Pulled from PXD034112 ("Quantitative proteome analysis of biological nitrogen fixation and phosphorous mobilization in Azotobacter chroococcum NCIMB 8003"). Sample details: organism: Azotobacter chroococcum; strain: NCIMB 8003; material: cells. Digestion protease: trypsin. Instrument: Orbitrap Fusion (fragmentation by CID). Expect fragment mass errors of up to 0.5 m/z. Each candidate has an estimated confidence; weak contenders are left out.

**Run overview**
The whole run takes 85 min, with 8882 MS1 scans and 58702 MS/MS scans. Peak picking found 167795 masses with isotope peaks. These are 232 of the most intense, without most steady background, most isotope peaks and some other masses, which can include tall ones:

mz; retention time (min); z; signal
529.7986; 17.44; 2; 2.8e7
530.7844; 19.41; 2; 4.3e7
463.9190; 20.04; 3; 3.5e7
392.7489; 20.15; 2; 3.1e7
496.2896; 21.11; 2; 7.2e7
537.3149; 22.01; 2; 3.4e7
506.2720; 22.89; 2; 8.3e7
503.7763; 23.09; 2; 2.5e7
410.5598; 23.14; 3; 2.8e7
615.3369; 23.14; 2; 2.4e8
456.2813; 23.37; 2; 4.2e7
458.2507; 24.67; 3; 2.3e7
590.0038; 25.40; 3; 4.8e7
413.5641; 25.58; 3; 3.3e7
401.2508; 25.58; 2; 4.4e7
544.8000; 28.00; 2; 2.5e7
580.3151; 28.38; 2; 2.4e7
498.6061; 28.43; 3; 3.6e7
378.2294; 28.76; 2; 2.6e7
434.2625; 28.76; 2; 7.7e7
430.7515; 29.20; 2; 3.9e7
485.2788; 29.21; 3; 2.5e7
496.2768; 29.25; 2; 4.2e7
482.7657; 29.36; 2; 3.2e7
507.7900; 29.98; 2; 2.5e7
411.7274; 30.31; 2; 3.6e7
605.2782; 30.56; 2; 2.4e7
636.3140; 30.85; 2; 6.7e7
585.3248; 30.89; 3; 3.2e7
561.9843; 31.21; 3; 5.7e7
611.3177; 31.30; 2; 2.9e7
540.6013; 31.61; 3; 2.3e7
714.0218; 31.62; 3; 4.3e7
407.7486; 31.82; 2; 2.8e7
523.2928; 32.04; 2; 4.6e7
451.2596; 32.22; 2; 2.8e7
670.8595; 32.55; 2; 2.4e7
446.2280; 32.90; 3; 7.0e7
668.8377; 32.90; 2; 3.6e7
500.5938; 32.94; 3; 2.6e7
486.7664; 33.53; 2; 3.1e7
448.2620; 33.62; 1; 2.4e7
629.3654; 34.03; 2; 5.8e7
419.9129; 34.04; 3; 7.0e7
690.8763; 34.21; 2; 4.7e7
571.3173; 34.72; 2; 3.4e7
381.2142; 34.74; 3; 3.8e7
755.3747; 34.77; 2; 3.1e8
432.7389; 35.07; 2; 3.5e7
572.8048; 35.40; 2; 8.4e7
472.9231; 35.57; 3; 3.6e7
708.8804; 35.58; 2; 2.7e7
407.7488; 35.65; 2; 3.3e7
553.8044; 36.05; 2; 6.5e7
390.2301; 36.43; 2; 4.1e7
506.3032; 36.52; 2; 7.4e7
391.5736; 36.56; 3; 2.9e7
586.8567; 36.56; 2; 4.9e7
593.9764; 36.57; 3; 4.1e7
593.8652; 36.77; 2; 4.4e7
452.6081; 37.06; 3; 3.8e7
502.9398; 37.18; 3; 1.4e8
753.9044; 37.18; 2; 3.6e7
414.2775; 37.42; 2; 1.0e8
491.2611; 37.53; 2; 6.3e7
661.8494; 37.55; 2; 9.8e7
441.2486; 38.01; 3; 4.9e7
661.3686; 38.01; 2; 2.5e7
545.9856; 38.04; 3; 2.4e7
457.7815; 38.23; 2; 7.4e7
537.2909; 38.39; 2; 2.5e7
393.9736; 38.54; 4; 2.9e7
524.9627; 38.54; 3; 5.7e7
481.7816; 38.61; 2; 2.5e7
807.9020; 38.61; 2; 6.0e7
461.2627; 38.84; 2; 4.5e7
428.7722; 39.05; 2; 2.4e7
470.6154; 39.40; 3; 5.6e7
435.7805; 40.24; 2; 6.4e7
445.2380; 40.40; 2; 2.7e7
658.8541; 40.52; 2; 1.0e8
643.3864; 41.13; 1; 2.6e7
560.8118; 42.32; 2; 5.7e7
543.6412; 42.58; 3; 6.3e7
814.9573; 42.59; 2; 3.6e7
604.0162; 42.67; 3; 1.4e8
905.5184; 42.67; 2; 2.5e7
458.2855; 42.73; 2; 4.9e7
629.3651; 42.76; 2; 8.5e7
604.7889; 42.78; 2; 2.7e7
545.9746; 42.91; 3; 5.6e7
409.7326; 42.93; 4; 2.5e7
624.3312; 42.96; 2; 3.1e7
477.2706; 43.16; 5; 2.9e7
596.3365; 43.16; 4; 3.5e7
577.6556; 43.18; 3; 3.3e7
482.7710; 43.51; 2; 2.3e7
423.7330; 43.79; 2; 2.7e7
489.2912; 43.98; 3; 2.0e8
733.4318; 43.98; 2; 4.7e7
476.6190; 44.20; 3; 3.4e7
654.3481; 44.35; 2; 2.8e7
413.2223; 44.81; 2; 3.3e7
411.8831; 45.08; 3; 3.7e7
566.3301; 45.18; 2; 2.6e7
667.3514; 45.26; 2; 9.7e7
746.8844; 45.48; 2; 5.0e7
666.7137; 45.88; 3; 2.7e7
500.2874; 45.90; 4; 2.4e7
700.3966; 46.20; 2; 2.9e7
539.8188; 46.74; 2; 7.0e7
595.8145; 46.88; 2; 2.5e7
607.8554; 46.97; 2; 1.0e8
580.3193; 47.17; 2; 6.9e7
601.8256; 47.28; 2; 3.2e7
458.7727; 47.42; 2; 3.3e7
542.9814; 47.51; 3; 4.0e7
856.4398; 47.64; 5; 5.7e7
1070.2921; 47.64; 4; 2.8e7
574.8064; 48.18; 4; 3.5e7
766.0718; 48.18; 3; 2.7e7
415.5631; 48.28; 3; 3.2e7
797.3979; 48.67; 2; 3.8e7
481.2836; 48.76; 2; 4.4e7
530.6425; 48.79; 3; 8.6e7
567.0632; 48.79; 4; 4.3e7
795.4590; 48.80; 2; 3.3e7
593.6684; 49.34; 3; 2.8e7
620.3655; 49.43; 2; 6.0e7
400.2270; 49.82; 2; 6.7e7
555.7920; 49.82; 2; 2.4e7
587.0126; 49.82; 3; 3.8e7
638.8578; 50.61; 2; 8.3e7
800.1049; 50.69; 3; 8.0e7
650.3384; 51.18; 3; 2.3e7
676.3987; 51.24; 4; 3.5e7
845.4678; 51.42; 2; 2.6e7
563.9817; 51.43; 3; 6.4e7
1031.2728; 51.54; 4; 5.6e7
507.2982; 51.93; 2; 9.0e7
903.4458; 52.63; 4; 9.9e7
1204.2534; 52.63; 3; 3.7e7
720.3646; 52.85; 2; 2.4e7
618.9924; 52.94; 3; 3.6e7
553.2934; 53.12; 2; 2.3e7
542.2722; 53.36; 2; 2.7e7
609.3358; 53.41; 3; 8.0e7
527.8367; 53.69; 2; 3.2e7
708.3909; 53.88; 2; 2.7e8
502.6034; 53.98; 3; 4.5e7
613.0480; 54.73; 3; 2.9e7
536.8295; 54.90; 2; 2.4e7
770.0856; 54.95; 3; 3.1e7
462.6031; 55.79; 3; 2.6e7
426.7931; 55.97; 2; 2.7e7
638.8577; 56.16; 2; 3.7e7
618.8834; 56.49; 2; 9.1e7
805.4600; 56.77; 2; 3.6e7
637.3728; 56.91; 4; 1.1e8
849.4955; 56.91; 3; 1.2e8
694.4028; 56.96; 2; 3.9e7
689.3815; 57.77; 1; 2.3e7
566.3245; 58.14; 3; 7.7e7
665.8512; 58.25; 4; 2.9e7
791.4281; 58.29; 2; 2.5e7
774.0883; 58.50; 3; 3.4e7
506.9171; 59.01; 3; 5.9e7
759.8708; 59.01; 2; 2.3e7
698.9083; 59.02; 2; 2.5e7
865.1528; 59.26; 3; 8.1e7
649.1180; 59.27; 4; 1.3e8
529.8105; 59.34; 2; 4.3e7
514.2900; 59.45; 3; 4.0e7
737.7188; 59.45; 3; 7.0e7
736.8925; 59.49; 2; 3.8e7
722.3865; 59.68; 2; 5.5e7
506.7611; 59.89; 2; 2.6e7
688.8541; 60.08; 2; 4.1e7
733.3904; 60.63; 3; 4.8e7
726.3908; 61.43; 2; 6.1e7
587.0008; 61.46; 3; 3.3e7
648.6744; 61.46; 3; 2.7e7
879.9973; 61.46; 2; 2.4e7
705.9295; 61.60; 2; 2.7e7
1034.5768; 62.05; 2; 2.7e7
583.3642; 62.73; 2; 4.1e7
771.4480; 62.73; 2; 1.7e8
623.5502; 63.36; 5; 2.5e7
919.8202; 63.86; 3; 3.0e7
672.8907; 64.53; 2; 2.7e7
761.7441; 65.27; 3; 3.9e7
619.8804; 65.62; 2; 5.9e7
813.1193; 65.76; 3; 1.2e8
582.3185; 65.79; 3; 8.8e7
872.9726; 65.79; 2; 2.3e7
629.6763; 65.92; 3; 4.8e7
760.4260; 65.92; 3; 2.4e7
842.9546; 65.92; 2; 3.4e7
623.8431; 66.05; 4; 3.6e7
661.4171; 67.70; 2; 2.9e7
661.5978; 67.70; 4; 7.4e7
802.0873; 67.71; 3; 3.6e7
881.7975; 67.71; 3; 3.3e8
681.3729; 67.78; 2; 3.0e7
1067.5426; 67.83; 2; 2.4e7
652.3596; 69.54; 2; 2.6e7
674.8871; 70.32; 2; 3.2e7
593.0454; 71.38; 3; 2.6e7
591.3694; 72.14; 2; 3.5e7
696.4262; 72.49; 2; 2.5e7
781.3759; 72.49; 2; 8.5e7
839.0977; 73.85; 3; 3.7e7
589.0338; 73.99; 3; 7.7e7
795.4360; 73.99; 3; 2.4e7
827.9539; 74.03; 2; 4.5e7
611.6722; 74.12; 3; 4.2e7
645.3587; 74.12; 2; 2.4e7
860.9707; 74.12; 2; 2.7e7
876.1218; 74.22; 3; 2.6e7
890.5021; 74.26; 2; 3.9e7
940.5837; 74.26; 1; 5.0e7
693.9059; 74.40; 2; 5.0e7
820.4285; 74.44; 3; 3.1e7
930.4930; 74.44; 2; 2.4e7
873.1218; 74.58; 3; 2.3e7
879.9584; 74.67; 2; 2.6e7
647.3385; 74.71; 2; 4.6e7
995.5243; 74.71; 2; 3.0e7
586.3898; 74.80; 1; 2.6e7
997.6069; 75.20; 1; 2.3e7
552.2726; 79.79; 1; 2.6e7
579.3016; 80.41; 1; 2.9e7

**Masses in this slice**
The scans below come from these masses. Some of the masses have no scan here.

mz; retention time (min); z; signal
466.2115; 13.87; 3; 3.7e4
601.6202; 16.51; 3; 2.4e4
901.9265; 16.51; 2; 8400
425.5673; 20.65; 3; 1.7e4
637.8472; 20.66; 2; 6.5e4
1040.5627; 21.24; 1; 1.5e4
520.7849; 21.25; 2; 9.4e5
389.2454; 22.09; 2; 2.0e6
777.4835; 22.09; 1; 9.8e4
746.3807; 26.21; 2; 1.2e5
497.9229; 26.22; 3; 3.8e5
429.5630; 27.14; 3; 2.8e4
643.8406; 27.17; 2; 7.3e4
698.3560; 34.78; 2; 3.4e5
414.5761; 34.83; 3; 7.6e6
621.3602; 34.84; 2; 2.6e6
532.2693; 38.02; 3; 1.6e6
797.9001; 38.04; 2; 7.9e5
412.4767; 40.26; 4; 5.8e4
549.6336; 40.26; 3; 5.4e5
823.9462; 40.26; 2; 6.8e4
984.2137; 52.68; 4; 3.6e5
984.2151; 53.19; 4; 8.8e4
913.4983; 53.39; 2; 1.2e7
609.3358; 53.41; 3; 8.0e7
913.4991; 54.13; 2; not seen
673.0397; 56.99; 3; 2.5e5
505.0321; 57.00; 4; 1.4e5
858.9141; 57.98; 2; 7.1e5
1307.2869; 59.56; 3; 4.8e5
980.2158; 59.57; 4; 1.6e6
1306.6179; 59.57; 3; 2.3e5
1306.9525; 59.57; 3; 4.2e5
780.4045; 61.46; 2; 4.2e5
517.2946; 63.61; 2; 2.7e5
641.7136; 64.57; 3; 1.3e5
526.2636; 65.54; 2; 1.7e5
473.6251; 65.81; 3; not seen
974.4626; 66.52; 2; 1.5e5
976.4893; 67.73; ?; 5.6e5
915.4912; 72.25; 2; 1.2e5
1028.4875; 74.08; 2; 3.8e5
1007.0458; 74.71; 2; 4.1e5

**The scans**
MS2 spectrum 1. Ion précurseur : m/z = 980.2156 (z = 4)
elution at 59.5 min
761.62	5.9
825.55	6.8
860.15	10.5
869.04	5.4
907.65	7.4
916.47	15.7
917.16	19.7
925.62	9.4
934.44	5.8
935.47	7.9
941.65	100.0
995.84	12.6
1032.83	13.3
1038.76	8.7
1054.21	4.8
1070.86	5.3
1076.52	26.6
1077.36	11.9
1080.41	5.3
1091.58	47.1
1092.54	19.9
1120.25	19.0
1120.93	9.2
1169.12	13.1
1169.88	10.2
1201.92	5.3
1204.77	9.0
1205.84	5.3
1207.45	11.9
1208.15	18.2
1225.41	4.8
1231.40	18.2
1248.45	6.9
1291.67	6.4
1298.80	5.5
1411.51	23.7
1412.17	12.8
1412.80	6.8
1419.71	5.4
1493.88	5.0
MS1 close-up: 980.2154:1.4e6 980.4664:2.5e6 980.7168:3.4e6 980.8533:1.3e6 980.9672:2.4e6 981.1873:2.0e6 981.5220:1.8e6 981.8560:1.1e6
Candidate peptides:
#1 NLADFMNQYPQTSTTVEGHTDSVGTDAYNQKLSER (prob. 90%)
Assignments:
mz,ion
916.47,b8-H2O
934.44,b8
995.84,y27^3
1054.21,y19^2
1076.52,y29^3
1080.41,b9-NH3
1091.58,y9-NH3
1092.54,y9-NH3+i
1169.12,y31^3
1204.77,y22^2
1207.45,y32^3
1298.80,y24^2
1411.51,y26^2

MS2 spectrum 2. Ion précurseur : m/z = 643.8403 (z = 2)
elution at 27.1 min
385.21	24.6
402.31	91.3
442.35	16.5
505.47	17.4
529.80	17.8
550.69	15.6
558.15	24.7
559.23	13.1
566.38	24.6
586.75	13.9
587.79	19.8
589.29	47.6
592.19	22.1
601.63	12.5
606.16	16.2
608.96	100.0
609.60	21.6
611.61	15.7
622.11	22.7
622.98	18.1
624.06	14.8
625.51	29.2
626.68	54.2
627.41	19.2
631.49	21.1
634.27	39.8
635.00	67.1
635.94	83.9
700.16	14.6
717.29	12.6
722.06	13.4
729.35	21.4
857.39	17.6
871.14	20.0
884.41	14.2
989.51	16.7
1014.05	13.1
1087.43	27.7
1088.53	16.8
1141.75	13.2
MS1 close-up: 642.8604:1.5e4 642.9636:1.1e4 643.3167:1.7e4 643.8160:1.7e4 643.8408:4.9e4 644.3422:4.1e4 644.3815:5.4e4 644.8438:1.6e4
Candidate peptides:
#1 KAVMQYYQQK (prob. 99%)
Assignments:
mz,ion
385.21,y3-H2O
402.31,a4
558.15,b5
566.38,y4
635.00,parent-H2O^2
729.35,y5
857.39,y6
884.41,b7
1087.43,y8
1088.53,y8+i

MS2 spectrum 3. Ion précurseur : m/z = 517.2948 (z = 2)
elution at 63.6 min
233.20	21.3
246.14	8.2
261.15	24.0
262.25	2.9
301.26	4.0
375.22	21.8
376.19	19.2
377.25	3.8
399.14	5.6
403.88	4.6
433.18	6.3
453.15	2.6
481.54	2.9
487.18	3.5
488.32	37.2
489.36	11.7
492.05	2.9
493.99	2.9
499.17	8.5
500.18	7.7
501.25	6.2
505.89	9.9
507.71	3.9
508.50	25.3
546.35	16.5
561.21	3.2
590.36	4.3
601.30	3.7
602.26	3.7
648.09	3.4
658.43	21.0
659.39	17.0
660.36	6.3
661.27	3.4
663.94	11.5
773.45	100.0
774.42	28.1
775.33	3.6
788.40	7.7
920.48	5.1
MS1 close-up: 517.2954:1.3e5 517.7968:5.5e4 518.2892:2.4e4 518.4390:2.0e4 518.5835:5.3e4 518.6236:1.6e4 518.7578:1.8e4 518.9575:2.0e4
Candidate peptides:
#1 IFDGLLEAR (prob. 99%)
Assignments:
mz,ion
233.20,a2
246.14,y2
261.15,b2
301.26,y5^2
375.22,y3
376.19,b3
377.25,b3+i
433.18,b4
488.32,y4
489.36,y4+i
508.50,parent-H2O^2
546.35,b5
601.30,y5
658.43,y6
659.39,b6
660.36,b6+i
773.45,y7
774.42,y7+i
788.40,b7
920.48,y8

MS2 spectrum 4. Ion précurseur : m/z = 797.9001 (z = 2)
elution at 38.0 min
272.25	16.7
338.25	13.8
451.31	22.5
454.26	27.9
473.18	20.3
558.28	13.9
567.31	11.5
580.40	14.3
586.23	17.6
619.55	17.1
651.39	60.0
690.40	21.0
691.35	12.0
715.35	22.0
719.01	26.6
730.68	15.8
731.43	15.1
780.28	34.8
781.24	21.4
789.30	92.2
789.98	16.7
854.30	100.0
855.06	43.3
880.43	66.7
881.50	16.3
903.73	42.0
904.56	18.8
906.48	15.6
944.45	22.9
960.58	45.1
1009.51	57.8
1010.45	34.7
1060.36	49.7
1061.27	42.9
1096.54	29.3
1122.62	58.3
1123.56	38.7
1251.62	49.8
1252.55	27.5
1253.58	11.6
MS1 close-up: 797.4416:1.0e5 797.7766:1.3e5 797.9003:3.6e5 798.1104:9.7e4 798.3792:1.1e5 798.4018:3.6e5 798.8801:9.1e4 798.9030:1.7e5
Candidate peptides:
#1 ASGKELENDAELYR (prob. 99%)
Assignments:
mz,ion
338.25,y2
451.31,y3
473.18,b5
558.28,a6
580.40,y4
586.23,b6
651.39,y5
690.40,y11^2
715.35,b7
719.01,y12^2
789.30,parent-H2O^2
880.43,y7
881.50,y7+i
944.45,b9
1009.51,y8
1010.45,y8+i
1122.62,y9
1123.56,y9+i
1251.62,y10
1252.55,y10+i

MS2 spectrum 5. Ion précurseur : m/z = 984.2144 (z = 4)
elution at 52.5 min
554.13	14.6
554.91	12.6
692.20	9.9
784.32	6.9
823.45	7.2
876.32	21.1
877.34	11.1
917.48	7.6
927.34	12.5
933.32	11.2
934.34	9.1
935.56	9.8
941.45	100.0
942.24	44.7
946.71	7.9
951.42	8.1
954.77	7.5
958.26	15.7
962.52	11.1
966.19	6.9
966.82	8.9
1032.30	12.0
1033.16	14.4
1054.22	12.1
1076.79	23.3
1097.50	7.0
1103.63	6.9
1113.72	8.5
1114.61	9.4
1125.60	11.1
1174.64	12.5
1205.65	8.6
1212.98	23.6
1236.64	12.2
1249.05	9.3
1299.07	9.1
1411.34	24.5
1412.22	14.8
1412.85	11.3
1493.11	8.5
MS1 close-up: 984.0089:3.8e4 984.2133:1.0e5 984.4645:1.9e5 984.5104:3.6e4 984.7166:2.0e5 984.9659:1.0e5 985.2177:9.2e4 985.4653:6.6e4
Relative to scan 1, the neutral mass is about 16.00 Da heavier. Recurring here: that scan's y19^2, y24^2 and y26^2.
Candidate peptides:
#1 NLADFM(ox)NQYPQTSTTVEGHTDSVGTDAYNQKLSER (prob. 90%)
Assignments:
mz,ion
784.32,y14^2
933.32,b8-NH3
941.45,y26^3
1054.22,y19^2
1103.63,y20^2
1205.65,y10-H2O
1299.07,y24^2
1411.34,y26^2
1493.11,y27^2

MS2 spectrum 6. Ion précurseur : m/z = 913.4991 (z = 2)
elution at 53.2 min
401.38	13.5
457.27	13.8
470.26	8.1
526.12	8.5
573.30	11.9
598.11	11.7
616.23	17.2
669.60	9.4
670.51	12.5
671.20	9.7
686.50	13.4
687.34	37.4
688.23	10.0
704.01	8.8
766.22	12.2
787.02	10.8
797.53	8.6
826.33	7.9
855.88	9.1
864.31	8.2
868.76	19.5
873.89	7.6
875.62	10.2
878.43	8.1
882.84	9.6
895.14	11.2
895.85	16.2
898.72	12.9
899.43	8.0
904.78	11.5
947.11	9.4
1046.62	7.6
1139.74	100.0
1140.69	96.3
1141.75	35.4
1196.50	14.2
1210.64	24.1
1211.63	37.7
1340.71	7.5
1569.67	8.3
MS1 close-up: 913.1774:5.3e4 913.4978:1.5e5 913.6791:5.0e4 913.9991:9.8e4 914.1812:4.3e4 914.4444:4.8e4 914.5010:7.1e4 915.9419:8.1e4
Candidate peptides:
#1 KQETEAPGPTTIGDLIR (prob. 99%)
Assignments:
mz,ion
401.38,y3
470.26,b4-NH3
573.30,y5
598.11,b5-H2O
616.23,b5
670.51,y13^2 or b6-NH3
686.50,y6
687.34,b6
688.23,b6+i
766.22,b7-H2O
826.33,b16^2
904.78,parent-H2O^2
1139.74,y11
1210.64,y12
1569.67,y15

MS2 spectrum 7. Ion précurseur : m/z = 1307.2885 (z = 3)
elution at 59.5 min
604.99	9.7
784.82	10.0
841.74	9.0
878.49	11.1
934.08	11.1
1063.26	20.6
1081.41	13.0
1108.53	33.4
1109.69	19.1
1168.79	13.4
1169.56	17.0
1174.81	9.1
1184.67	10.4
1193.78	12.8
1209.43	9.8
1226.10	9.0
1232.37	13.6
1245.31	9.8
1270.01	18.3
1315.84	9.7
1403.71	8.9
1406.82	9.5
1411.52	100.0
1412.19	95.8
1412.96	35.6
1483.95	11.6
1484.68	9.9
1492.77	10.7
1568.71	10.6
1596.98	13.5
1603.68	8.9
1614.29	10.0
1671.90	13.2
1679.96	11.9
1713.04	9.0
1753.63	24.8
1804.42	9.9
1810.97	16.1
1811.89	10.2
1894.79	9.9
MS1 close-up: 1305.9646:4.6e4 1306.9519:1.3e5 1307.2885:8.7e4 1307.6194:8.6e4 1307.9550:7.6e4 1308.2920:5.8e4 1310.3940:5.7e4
Candidate peptides:
#1 NLADFMNQYPQTSTTVEGHTDSVGTDAYN(deam)QKLSER via the M+1 peak (prob. 50%)
#2 NLADFMNQYPQTSTTVEGHTDSVGTDAYNQ(deam)KLSER via the M+1 peak (prob. 15%)
#3 NLADFMN(deam)QYPQTSTTVEGHTDSVGTDAYNQKLSER via the M+1 peak (prob. 10%)
#4 NLADFMNQYPQTSTTVEGHTDSVGTDAYNQKLSER via the M+2 peak (prob. 5%)
#5 other (prob. 20%)
Assignments (best match):
mz,ion
784.82,y14^2
1169.56,y31^3
1411.52,y26^2
1568.71,y14
1614.29,y29^2
1679.96,y30^2
1753.63,y31^2
1810.97,y32^2

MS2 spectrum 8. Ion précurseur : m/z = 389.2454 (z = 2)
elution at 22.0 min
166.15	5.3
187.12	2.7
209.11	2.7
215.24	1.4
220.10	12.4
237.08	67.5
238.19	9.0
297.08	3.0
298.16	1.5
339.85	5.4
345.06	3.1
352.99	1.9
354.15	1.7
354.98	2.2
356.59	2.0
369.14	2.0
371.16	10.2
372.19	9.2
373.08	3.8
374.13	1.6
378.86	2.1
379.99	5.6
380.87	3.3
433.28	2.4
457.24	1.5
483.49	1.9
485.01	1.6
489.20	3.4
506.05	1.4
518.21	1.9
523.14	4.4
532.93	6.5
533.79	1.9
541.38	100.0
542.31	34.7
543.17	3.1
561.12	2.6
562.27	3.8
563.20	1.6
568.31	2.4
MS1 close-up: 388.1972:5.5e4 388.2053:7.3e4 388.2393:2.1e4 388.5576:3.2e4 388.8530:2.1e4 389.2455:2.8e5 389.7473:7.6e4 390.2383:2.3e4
Candidate peptides:
#1 VHPVGIR (prob. 95%)
Assignments:
mz,ion
209.11,a2
220.10,b2-NH3
237.08,b2
339.85,y6^2
345.06,y3
433.28,b4
541.38,y5
542.31,y5+i

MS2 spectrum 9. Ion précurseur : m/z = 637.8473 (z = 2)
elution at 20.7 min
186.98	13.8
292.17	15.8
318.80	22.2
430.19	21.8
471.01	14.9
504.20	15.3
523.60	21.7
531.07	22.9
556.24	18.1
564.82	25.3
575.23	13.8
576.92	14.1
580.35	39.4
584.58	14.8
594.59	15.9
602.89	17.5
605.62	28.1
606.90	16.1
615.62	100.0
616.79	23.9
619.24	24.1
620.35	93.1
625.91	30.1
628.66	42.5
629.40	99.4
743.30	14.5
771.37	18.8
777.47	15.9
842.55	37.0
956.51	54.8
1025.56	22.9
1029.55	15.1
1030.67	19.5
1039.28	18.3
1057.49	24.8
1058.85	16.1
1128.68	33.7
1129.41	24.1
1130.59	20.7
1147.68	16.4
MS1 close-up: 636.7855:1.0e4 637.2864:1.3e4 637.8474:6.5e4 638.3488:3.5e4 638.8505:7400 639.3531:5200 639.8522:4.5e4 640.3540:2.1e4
Candidate peptides:
#1 TLEREAAANTAK (prob. 99%)
Assignments:
mz,ion
186.98,a2
504.20,y5
531.07,y10^2
564.82,b11^2
575.23,y6
628.66,parent-H2O^2
771.37,b7
842.55,b8
956.51,b9
1029.55,a10
1057.49,b10
1128.68,b11

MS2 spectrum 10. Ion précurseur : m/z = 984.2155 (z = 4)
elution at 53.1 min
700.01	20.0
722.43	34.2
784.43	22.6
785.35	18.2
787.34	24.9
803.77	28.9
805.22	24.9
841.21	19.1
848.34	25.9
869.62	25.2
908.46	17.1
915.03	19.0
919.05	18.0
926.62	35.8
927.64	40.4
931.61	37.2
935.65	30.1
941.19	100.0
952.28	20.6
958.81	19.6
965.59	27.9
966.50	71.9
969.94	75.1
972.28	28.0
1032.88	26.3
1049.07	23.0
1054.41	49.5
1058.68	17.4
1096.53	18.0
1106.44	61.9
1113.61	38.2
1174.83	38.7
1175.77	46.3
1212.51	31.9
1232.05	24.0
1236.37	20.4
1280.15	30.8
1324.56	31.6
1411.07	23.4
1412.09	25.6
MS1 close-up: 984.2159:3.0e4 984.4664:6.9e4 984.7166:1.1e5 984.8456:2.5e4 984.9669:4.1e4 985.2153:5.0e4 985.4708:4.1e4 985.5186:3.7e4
Same precursor as scan 5. The peaks in common include that scan's y14^2, y19^2, y26^2 and y26^3.
Candidate peptides:
#1 NLADFM(ox)NQYPQTSTTVEGHTDSVGTDAYNQKLSER (prob. 60%)
#2 other (prob. 40%)
Assignments:
mz,ion
784.43,y14^2
803.77,y22^3
805.22,b7-NH3
941.19,y26^3
969.94,b17-H2O^2
1054.41,y19^2
1096.53,b9-NH3
1113.61,b9
1236.37,y33^3
1324.56,y11
1411.07,y26^2

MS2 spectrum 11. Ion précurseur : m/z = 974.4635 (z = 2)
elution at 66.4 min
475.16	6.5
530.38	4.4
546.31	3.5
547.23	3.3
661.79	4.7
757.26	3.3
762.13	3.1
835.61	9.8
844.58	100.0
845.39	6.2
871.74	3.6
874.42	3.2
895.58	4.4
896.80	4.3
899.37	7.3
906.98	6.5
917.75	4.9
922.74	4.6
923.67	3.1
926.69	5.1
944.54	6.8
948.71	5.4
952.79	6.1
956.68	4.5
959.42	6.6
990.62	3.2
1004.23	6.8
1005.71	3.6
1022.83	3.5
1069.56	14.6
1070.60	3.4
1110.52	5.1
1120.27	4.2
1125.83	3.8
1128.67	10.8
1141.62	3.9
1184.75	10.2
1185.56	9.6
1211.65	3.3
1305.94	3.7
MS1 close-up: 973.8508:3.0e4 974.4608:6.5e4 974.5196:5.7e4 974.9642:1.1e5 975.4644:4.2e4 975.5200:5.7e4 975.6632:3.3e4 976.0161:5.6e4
Candidate peptides:
#1 LFPGNYDEYMTAATQAR (prob. 50%)
#2 other (prob. 50%)
Assignments:
mz,ion
475.16,y4
546.31,y5
835.61,y15-H2O^2
844.58,y15^2
1141.62,y10

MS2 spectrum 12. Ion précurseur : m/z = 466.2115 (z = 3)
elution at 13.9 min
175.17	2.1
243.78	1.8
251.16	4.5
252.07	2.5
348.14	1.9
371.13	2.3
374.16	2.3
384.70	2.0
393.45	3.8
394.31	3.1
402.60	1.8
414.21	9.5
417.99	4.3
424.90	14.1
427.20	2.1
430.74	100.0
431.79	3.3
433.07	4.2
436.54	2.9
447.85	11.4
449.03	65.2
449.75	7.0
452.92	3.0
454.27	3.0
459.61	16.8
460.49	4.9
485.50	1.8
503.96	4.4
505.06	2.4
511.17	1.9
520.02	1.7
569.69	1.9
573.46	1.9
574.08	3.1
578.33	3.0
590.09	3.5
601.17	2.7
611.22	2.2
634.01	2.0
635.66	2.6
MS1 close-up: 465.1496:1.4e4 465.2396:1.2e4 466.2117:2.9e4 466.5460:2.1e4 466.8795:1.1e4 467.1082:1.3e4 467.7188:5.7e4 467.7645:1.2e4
Candidate peptides: no confident match

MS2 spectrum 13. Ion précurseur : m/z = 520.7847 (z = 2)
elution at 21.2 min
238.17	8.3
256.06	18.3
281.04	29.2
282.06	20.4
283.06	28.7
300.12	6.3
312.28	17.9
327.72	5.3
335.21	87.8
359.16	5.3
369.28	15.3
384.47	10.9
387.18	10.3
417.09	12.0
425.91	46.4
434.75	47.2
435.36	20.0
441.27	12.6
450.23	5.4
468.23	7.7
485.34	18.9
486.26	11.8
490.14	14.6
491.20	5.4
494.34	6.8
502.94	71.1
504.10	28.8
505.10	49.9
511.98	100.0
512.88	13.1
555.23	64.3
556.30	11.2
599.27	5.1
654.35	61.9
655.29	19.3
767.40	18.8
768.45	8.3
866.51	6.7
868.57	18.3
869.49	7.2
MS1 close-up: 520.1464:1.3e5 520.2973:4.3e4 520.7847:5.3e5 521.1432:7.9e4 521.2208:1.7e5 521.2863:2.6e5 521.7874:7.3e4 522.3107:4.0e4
Candidate peptides:
#1 ATTLVNEHR (prob. 99%)
Assignments:
mz,ion
256.06,b3-H2O
312.28,y2
327.72,y5^2
359.16,a4
369.28,b4-H2O
384.47,y6^2
387.18,b4
425.91,y7-H2O^2
434.75,y7^2
441.27,y3
468.23,b5-H2O
485.34,y8^2
511.98,parent-H2O^2
555.23,y4
556.30,y4+i
654.35,y5
655.29,y5+i
767.40,y6
768.45,y6+i
866.51,b8
868.57,y7
869.49,y7+i

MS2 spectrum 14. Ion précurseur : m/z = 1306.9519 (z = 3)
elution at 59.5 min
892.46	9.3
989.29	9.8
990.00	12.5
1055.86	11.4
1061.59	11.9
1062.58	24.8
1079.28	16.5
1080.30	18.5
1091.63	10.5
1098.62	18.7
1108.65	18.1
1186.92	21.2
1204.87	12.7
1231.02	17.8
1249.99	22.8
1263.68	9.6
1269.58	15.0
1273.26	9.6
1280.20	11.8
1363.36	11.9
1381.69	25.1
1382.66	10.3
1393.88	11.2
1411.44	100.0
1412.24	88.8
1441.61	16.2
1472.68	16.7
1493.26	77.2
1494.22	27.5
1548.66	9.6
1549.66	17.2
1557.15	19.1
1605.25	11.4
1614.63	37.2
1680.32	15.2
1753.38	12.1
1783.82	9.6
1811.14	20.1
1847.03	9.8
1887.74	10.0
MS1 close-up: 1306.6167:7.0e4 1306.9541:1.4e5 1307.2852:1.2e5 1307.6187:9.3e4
Candidate peptides:
#1 NLADFMNQYPQ(deam)TSTTVEGHTDSVGTDAYNQKLSER (prob. 45%)
#2 NLADFMN(deam)QYPQTSTTVEGHTDSVGTDAYNQKLSER (prob. 10%)
#3 NLADFMNQ(deam)YPQTSTTVEGHTDSVGTDAYNQKLSER (prob. 5%)
#4 other (prob. 40%)
Assignments (best match):
mz,ion
892.46,y16^2
989.29,y18^2
1091.63,y9-NH3
1108.65,y9
1204.87,y22^2
1269.58,b23^2
1363.36,y25^2
1381.69,y12
1382.66,y12+i
1411.44,y26^2
1441.61,b27^2
1493.26,y27^2
1557.15,y28^2
1605.25,y29-H2O^2
1614.63,y29^2
1753.38,y31^2
1783.82,y16
1811.14,y32^2

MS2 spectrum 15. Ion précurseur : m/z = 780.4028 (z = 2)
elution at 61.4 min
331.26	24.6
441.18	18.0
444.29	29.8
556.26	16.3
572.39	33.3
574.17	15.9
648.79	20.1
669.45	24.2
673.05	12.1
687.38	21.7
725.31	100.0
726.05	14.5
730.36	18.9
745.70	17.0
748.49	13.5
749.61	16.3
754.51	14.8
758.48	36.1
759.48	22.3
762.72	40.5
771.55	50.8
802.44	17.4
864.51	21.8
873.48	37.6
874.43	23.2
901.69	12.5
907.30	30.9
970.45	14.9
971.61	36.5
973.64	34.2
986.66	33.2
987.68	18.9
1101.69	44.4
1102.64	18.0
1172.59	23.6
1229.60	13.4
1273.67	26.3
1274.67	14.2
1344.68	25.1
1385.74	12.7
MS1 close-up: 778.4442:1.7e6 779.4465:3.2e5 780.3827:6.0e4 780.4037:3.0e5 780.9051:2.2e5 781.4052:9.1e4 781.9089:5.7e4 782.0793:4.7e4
Candidate peptides:
#1 SQATADLDWQLGVR (prob. 99%)
Assignments:
mz,ion
331.26,y3
441.18,b5-H2O
444.29,y4
556.26,b6-H2O
572.39,y5
574.17,b6
669.45,b7-H2O
673.05,y12^2
687.38,b7
758.48,y6
759.48,y6+i
771.55,parent-H2O^2
802.44,b8
873.48,y7
874.43,y7+i
970.45,b9-H2O
986.66,y8
987.68,y8+i
1101.69,y9
1102.64,y9+i
1172.59,y10
1229.60,b11
1273.67,y11
1274.67,y11+i
1344.68,y12
1385.74,b13

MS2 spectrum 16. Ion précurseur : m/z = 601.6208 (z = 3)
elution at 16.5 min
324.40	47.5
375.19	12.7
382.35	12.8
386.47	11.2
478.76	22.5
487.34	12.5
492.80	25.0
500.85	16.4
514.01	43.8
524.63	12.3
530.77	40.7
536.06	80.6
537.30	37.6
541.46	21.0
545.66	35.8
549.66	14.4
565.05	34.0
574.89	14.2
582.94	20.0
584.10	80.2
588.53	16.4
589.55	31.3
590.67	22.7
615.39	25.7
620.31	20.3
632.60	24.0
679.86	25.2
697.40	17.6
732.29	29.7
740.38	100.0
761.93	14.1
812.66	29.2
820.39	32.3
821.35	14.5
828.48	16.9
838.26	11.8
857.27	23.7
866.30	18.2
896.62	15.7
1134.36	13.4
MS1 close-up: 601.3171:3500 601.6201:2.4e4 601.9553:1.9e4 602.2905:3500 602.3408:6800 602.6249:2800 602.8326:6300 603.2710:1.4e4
Candidate peptides:
#1 YC(cam)SQSGHHNTGLDKAK (prob. 99%)
Assignments:
mz,ion
324.40,b2
536.06,b9^2
589.55,y11^2
615.39,b11^2
740.38,y14^2
820.39,b7 or y15^2

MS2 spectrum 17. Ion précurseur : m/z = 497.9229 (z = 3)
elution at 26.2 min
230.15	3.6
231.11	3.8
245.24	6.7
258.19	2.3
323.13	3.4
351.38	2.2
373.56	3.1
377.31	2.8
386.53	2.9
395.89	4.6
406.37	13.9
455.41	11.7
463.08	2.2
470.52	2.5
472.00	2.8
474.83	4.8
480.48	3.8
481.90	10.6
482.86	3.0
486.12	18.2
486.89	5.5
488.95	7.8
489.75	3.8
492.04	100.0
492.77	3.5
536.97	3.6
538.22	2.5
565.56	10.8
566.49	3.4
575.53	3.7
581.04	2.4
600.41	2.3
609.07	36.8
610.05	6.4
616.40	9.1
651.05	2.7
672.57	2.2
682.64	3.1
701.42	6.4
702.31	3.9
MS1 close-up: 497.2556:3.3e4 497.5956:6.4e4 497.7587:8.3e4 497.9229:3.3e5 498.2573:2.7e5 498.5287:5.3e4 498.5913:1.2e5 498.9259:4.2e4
Candidate peptides:
#1 QFSGYYKEASRR (prob. 99%)
Assignments:
mz,ion
406.37,y10^3
455.41,y7^2 or y11^3
492.04,parent-H2O^3
536.97,y8^2
565.56,y9^2
609.07,y10^2

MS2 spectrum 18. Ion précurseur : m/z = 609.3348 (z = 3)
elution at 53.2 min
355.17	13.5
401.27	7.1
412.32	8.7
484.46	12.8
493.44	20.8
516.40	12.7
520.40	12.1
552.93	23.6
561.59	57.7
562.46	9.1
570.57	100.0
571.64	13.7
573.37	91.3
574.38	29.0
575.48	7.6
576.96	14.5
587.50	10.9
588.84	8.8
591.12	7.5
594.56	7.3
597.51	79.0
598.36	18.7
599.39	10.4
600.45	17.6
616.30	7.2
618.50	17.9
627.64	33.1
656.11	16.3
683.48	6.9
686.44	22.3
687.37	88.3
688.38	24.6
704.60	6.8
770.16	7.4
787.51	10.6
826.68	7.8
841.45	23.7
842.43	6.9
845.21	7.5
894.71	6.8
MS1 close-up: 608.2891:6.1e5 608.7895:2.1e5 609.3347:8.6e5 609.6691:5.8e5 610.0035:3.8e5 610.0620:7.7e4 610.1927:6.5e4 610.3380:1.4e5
Same neutral mass as scan 6, in a different charge state and at about the same time. The peaks in common include scan 6's b5, b6, b16^2, y3, y5 and y6.
Candidate peptides:
#1 KQETEAPGPTTIGDLIR (prob. 99%)
Assignments:
mz,ion
401.27,y3
412.32,b8-H2O^2
484.46,y9-H2O^2
493.44,y9^2
516.40,y4
520.40,b10^2
570.57,y11^2
573.37,y5
574.38,y5+i
616.30,b5
618.50,b12-H2O^2
627.64,b12^2
656.11,b13^2
686.44,y6
687.37,b6
688.38,b6+i
704.60,b14-H2O^2
770.16,b15^2
787.51,y7
826.68,b16^2
841.45,b8
842.43,b8+i

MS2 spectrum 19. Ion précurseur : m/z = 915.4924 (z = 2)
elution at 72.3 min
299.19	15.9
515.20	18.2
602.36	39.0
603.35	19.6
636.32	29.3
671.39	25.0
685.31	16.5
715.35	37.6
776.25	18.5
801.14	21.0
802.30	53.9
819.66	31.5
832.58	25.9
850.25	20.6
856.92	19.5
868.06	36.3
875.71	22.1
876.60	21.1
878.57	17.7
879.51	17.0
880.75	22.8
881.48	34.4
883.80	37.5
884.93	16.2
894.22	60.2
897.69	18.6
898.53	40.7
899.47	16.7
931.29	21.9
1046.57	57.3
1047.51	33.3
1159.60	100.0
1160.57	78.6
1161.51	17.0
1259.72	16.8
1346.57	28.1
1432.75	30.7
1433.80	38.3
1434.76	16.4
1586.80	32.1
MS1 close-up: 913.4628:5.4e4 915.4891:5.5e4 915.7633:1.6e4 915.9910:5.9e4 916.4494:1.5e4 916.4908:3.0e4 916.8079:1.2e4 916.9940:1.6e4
Candidate peptides:
#1 LNAVSSVIDESLSAAEPK (prob. 99%)
Assignments:
mz,ion
299.19,b3
515.20,y5
602.36,y6
603.35,y6+i
671.39,b7
715.35,y7
802.30,y8 or y16^2
881.48,b9-H2O
1046.57,y10
1047.51,y10+i
1159.60,y11
1160.57,y11+i
1432.75,y14
1586.80,b16

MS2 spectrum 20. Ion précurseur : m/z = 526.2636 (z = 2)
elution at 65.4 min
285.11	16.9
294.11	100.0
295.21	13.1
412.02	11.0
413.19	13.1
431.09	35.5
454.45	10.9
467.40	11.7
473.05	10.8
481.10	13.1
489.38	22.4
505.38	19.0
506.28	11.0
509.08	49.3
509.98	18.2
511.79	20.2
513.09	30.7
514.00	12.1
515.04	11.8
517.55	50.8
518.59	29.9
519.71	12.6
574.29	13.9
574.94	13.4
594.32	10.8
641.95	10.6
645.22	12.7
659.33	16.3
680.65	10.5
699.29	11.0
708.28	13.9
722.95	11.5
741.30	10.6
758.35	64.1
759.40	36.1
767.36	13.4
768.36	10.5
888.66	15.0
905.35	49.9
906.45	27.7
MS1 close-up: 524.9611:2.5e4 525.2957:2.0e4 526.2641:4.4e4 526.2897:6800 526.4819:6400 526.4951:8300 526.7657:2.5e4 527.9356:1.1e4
Candidate peptides:
#1 NGLSSDALFQ (prob. 95%)
Assignments:
mz,ion
285.11,b3
294.11,y2
517.55,parent-H2O^2
574.29,b6
645.22,b7
741.30,b8-NH3
758.35,b8
759.40,b8+i
767.36,y7
905.35,b9
906.45,b9+i

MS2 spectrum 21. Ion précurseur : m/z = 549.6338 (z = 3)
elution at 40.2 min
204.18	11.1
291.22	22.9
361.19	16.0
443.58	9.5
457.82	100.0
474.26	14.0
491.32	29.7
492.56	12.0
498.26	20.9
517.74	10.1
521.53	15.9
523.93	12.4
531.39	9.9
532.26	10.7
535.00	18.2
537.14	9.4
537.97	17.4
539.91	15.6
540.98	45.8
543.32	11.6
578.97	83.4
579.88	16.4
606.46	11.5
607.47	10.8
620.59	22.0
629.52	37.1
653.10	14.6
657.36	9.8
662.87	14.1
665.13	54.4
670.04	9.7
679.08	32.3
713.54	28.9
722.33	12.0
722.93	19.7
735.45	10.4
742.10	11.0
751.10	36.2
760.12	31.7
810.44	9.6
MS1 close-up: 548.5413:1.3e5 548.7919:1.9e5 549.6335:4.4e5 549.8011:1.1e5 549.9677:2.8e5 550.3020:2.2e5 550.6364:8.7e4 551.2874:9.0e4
Candidate peptides:
#1 RRGLIQGMEDTVSGK (prob. 99%)
Assignments:
mz,ion
204.18,y2
291.22,y3
474.26,y5-NH3
491.32,y5
521.53,b9^2
578.97,b10^2
606.46,y6
629.52,b11^2
670.04,b12-H2O^2
679.08,b12^2
713.54,b13-H2O^2
722.33,b13^2
735.45,y7
742.10,b14-H2O^2
751.10,b14^2

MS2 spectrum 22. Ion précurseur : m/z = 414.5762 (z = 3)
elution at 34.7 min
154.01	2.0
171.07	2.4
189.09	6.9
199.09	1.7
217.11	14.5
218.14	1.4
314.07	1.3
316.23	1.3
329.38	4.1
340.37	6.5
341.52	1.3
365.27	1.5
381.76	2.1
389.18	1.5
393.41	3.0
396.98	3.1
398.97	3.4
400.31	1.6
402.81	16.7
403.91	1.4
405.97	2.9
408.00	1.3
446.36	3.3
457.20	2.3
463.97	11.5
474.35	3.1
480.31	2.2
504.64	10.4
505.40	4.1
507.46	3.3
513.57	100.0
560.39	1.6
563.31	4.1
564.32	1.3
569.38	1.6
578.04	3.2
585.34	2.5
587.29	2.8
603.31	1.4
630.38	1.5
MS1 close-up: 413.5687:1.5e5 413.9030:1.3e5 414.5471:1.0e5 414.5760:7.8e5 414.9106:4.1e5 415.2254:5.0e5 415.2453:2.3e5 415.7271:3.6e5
Candidate peptides:
#1 SEVRLPNGTIR (prob. 99%)
Assignments:
mz,ion
189.09,a2
217.11,b2
329.38,y6^2
398.97,b7^2
446.36,y4
463.97,y8^2
504.64,y9-H2O^2 or y9-NH3^2
513.57,y9^2
578.04,y10^2
585.34,b5

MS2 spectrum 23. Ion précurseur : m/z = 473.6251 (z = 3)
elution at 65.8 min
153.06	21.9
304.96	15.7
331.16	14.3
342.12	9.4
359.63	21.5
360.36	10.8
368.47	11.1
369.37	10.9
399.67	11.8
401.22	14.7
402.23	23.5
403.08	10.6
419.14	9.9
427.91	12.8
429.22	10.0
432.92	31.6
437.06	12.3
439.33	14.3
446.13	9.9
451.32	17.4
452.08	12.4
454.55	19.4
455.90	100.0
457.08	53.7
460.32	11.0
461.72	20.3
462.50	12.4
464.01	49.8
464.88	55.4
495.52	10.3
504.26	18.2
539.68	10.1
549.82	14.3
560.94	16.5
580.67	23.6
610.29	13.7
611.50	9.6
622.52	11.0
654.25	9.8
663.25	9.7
Candidate peptides: unknown

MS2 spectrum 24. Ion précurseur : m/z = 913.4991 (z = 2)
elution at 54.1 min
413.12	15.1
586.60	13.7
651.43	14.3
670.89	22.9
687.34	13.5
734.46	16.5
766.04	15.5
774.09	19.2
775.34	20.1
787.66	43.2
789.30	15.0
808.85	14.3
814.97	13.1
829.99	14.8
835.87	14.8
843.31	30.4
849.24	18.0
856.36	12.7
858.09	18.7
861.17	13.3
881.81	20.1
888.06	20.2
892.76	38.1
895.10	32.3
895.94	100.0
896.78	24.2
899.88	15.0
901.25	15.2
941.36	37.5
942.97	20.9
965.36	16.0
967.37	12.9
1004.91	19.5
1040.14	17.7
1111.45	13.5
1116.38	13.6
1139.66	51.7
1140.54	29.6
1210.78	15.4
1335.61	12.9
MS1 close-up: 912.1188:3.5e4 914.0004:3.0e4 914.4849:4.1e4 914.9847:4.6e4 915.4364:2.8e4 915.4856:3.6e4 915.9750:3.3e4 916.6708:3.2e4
Same precursor as scan 6. Shared peaks include scan 6's b6, y11 and y12.
Candidate peptides:
#1 KQETEAPGPTTIGDLIR (prob. 90%)
Assignments:
mz,ion
687.34,b6
787.66,y7
1139.66,y11
1210.78,y12

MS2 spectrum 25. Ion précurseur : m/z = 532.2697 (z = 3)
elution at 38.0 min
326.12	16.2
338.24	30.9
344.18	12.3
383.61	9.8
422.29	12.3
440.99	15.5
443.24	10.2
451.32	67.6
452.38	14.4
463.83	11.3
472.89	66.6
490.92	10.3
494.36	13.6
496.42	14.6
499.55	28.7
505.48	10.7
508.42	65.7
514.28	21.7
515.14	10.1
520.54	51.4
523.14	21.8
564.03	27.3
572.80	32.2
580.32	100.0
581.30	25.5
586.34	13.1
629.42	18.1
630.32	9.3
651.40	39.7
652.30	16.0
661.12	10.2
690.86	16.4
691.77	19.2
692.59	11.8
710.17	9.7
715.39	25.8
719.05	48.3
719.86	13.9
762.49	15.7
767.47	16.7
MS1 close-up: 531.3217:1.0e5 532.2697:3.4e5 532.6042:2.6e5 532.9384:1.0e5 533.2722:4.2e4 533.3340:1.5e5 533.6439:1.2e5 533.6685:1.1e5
Same neutral mass as scan 4, at another charge and at about the same time. Shared peaks include scan 4's b6, b7, y2, y3, y4, y5 and y12^2.
Candidate peptides:
#1 ASGKELENDAELYR (prob. 99%)
Assignments:
mz,ion
338.24,y2
344.18,b4
440.99,y7^2
451.32,y3
452.38,y3+i
472.89,b9^2
505.48,y8^2
508.42,b10^2
572.80,b11^2
580.32,y4
581.30,y4+i
586.34,b6
629.42,b12^2
651.40,y5
652.30,y5+i
715.39,b7
719.05,y12^2
762.49,y13^2

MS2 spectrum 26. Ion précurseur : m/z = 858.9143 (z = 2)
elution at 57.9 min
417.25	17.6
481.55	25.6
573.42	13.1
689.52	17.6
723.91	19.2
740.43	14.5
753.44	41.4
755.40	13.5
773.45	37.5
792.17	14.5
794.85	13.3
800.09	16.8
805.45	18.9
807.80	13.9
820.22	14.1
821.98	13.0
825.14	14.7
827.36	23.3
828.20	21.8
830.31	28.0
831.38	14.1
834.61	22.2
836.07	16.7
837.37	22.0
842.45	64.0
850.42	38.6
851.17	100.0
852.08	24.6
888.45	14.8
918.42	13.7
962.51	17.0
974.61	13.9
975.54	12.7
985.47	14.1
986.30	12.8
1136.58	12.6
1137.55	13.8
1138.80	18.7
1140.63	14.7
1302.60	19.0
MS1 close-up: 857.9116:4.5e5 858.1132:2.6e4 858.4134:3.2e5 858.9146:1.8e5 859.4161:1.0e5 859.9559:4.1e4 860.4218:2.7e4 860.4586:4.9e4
Candidate peptides: unknown

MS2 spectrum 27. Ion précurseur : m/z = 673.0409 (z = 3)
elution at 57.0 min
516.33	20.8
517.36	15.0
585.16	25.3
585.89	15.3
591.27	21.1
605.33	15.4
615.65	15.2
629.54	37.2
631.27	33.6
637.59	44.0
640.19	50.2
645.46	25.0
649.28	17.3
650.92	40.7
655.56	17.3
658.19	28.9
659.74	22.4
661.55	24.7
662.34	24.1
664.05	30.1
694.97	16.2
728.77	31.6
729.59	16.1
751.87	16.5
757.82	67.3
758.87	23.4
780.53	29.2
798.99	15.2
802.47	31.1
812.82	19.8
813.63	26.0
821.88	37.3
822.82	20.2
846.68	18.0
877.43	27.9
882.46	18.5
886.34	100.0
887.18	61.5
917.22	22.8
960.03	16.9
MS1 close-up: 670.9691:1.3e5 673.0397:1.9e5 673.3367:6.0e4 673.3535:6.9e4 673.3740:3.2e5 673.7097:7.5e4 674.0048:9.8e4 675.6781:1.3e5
Candidate peptides:
#1 VFEQGLNHAVGHVLPLMR (prob. 90%)
Assignments:
mz,ion
516.33,y4
615.65,y11^2
629.54,y5
640.19,y17^3
645.46,b12^2
694.97,b13^2
728.77,y6
729.59,y6+i
751.87,b14^2
757.82,y14^2
821.88,y15^2
886.34,y16^2

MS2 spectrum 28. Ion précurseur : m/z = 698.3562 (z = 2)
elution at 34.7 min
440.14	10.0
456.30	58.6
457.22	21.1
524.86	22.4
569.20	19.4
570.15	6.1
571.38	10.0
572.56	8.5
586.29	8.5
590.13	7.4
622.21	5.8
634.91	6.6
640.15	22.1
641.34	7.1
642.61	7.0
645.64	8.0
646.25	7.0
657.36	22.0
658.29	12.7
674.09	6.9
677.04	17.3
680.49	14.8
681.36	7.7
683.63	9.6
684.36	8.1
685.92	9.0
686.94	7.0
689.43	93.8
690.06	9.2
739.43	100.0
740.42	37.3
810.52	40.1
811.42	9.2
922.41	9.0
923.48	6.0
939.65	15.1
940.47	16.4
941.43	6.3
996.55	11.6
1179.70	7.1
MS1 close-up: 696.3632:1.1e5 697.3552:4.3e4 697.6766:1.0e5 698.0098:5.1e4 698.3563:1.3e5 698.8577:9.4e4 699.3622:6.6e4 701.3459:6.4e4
Candidate peptides:
#1 QAAEGEAPADPALR (prob. 99%)
Assignments:
mz,ion
440.14,b5-NH3
456.30,y4
457.22,b5
569.20,b6-NH3
570.15,b6-NH3+i
571.38,y5
586.29,b6
657.36,b7
689.43,parent-H2O^2
739.43,y7
740.42,y7+i
810.52,y8
811.42,y8+i
922.41,b10-H2O
939.65,y9
940.47,b10
941.43,b10+i
996.55,y10
1179.70,y12-NH3

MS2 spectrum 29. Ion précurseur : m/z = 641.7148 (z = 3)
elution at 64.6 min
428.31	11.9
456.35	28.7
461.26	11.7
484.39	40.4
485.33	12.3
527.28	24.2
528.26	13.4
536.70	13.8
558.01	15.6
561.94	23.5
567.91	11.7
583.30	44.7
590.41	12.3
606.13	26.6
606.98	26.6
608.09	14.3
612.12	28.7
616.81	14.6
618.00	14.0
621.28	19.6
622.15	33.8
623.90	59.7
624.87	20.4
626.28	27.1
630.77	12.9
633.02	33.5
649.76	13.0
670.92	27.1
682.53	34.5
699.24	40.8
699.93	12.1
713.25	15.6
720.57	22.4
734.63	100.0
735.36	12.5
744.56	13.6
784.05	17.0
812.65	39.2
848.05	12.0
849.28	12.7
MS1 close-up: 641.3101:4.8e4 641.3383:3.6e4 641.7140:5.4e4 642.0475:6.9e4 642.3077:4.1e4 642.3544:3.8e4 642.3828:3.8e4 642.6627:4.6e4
Candidate peptides:
#1 ADIGVAVSSDRGLVVPVLR (prob. 99%)
Assignments:
mz,ion
456.35,b5
484.39,y4
485.33,y4+i
527.28,b6
583.30,y5
606.13,y11^2
621.28,b13^2
626.28,b7
670.92,b14^2
682.53,y6
699.24,y13^2
713.25,b8
720.57,b15^2
734.63,y14^2
784.05,y15^2
812.65,y16^2

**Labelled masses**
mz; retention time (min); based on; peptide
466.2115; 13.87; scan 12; unknown
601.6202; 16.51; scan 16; YC(cam)SQSGHHNTGLDKAK
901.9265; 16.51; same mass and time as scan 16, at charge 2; YC(cam)SQSGHHNTGLDKAK
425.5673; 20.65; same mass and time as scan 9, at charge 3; TLEREAAANTAK
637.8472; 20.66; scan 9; TLEREAAANTAK
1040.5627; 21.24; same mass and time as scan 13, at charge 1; ATTLVNEHR
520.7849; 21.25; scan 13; ATTLVNEHR
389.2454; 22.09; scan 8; VHPVGIR
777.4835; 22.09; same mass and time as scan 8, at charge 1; VHPVGIR
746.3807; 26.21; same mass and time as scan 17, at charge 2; QFSGYYKEASRR
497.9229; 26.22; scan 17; QFSGYYKEASRR
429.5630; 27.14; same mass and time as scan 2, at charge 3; KAVMQYYQQK
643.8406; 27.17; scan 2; KAVMQYYQQK
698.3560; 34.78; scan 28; QAAEGEAPADPALR
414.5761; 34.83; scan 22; SEVRLPNGTIR
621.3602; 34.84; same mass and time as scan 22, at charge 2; SEVRLPNGTIR
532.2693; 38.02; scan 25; ASGKELENDAELYR
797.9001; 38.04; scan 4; ASGKELENDAELYR
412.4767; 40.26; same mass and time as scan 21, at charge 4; RRGLIQGMEDTVSGK
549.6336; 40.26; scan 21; RRGLIQGMEDTVSGK
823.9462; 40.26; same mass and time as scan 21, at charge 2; RRGLIQGMEDTVSGK
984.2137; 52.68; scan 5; NLADFM(ox)NQYPQTSTTVEGHTDSVGTDAYNQKLSER
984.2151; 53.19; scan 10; NLADFM(ox)NQYPQTSTTVEGHTDSVGTDAYNQKLSER (uncertain)
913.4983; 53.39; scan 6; KQETEAPGPTTIGDLIR
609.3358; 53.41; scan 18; KQETEAPGPTTIGDLIR
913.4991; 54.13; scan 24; KQETEAPGPTTIGDLIR
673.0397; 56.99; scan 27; VFEQGLNHAVGHVLPLMR
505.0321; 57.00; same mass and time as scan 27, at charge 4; VFEQGLNHAVGHVLPLMR
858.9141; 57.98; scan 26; unknown
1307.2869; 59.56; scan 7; NLADFMNQYPQTSTTVEGHTDSVGTDAYN(deam)QKLSER via the M+1 peak (uncertain)
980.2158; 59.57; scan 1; NLADFMNQYPQTSTTVEGHTDSVGTDAYNQKLSER
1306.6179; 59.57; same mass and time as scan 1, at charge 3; NLADFMNQYPQTSTTVEGHTDSVGTDAYNQKLSER
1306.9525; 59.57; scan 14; NLADFMNQYPQ(deam)TSTTVEGHTDSVGTDAYNQKLSER (only a guess)
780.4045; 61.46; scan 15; SQATADLDWQLGVR
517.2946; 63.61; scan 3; IFDGLLEAR
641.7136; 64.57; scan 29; ADIGVAVSSDRGLVVPVLR
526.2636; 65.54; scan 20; NGLSSDALFQ
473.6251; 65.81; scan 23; unknown
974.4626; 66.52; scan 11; LFPGNYDEYMTAATQAR (only a guess)
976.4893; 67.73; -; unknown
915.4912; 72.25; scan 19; LNAVSSVIDESLSAAEPK
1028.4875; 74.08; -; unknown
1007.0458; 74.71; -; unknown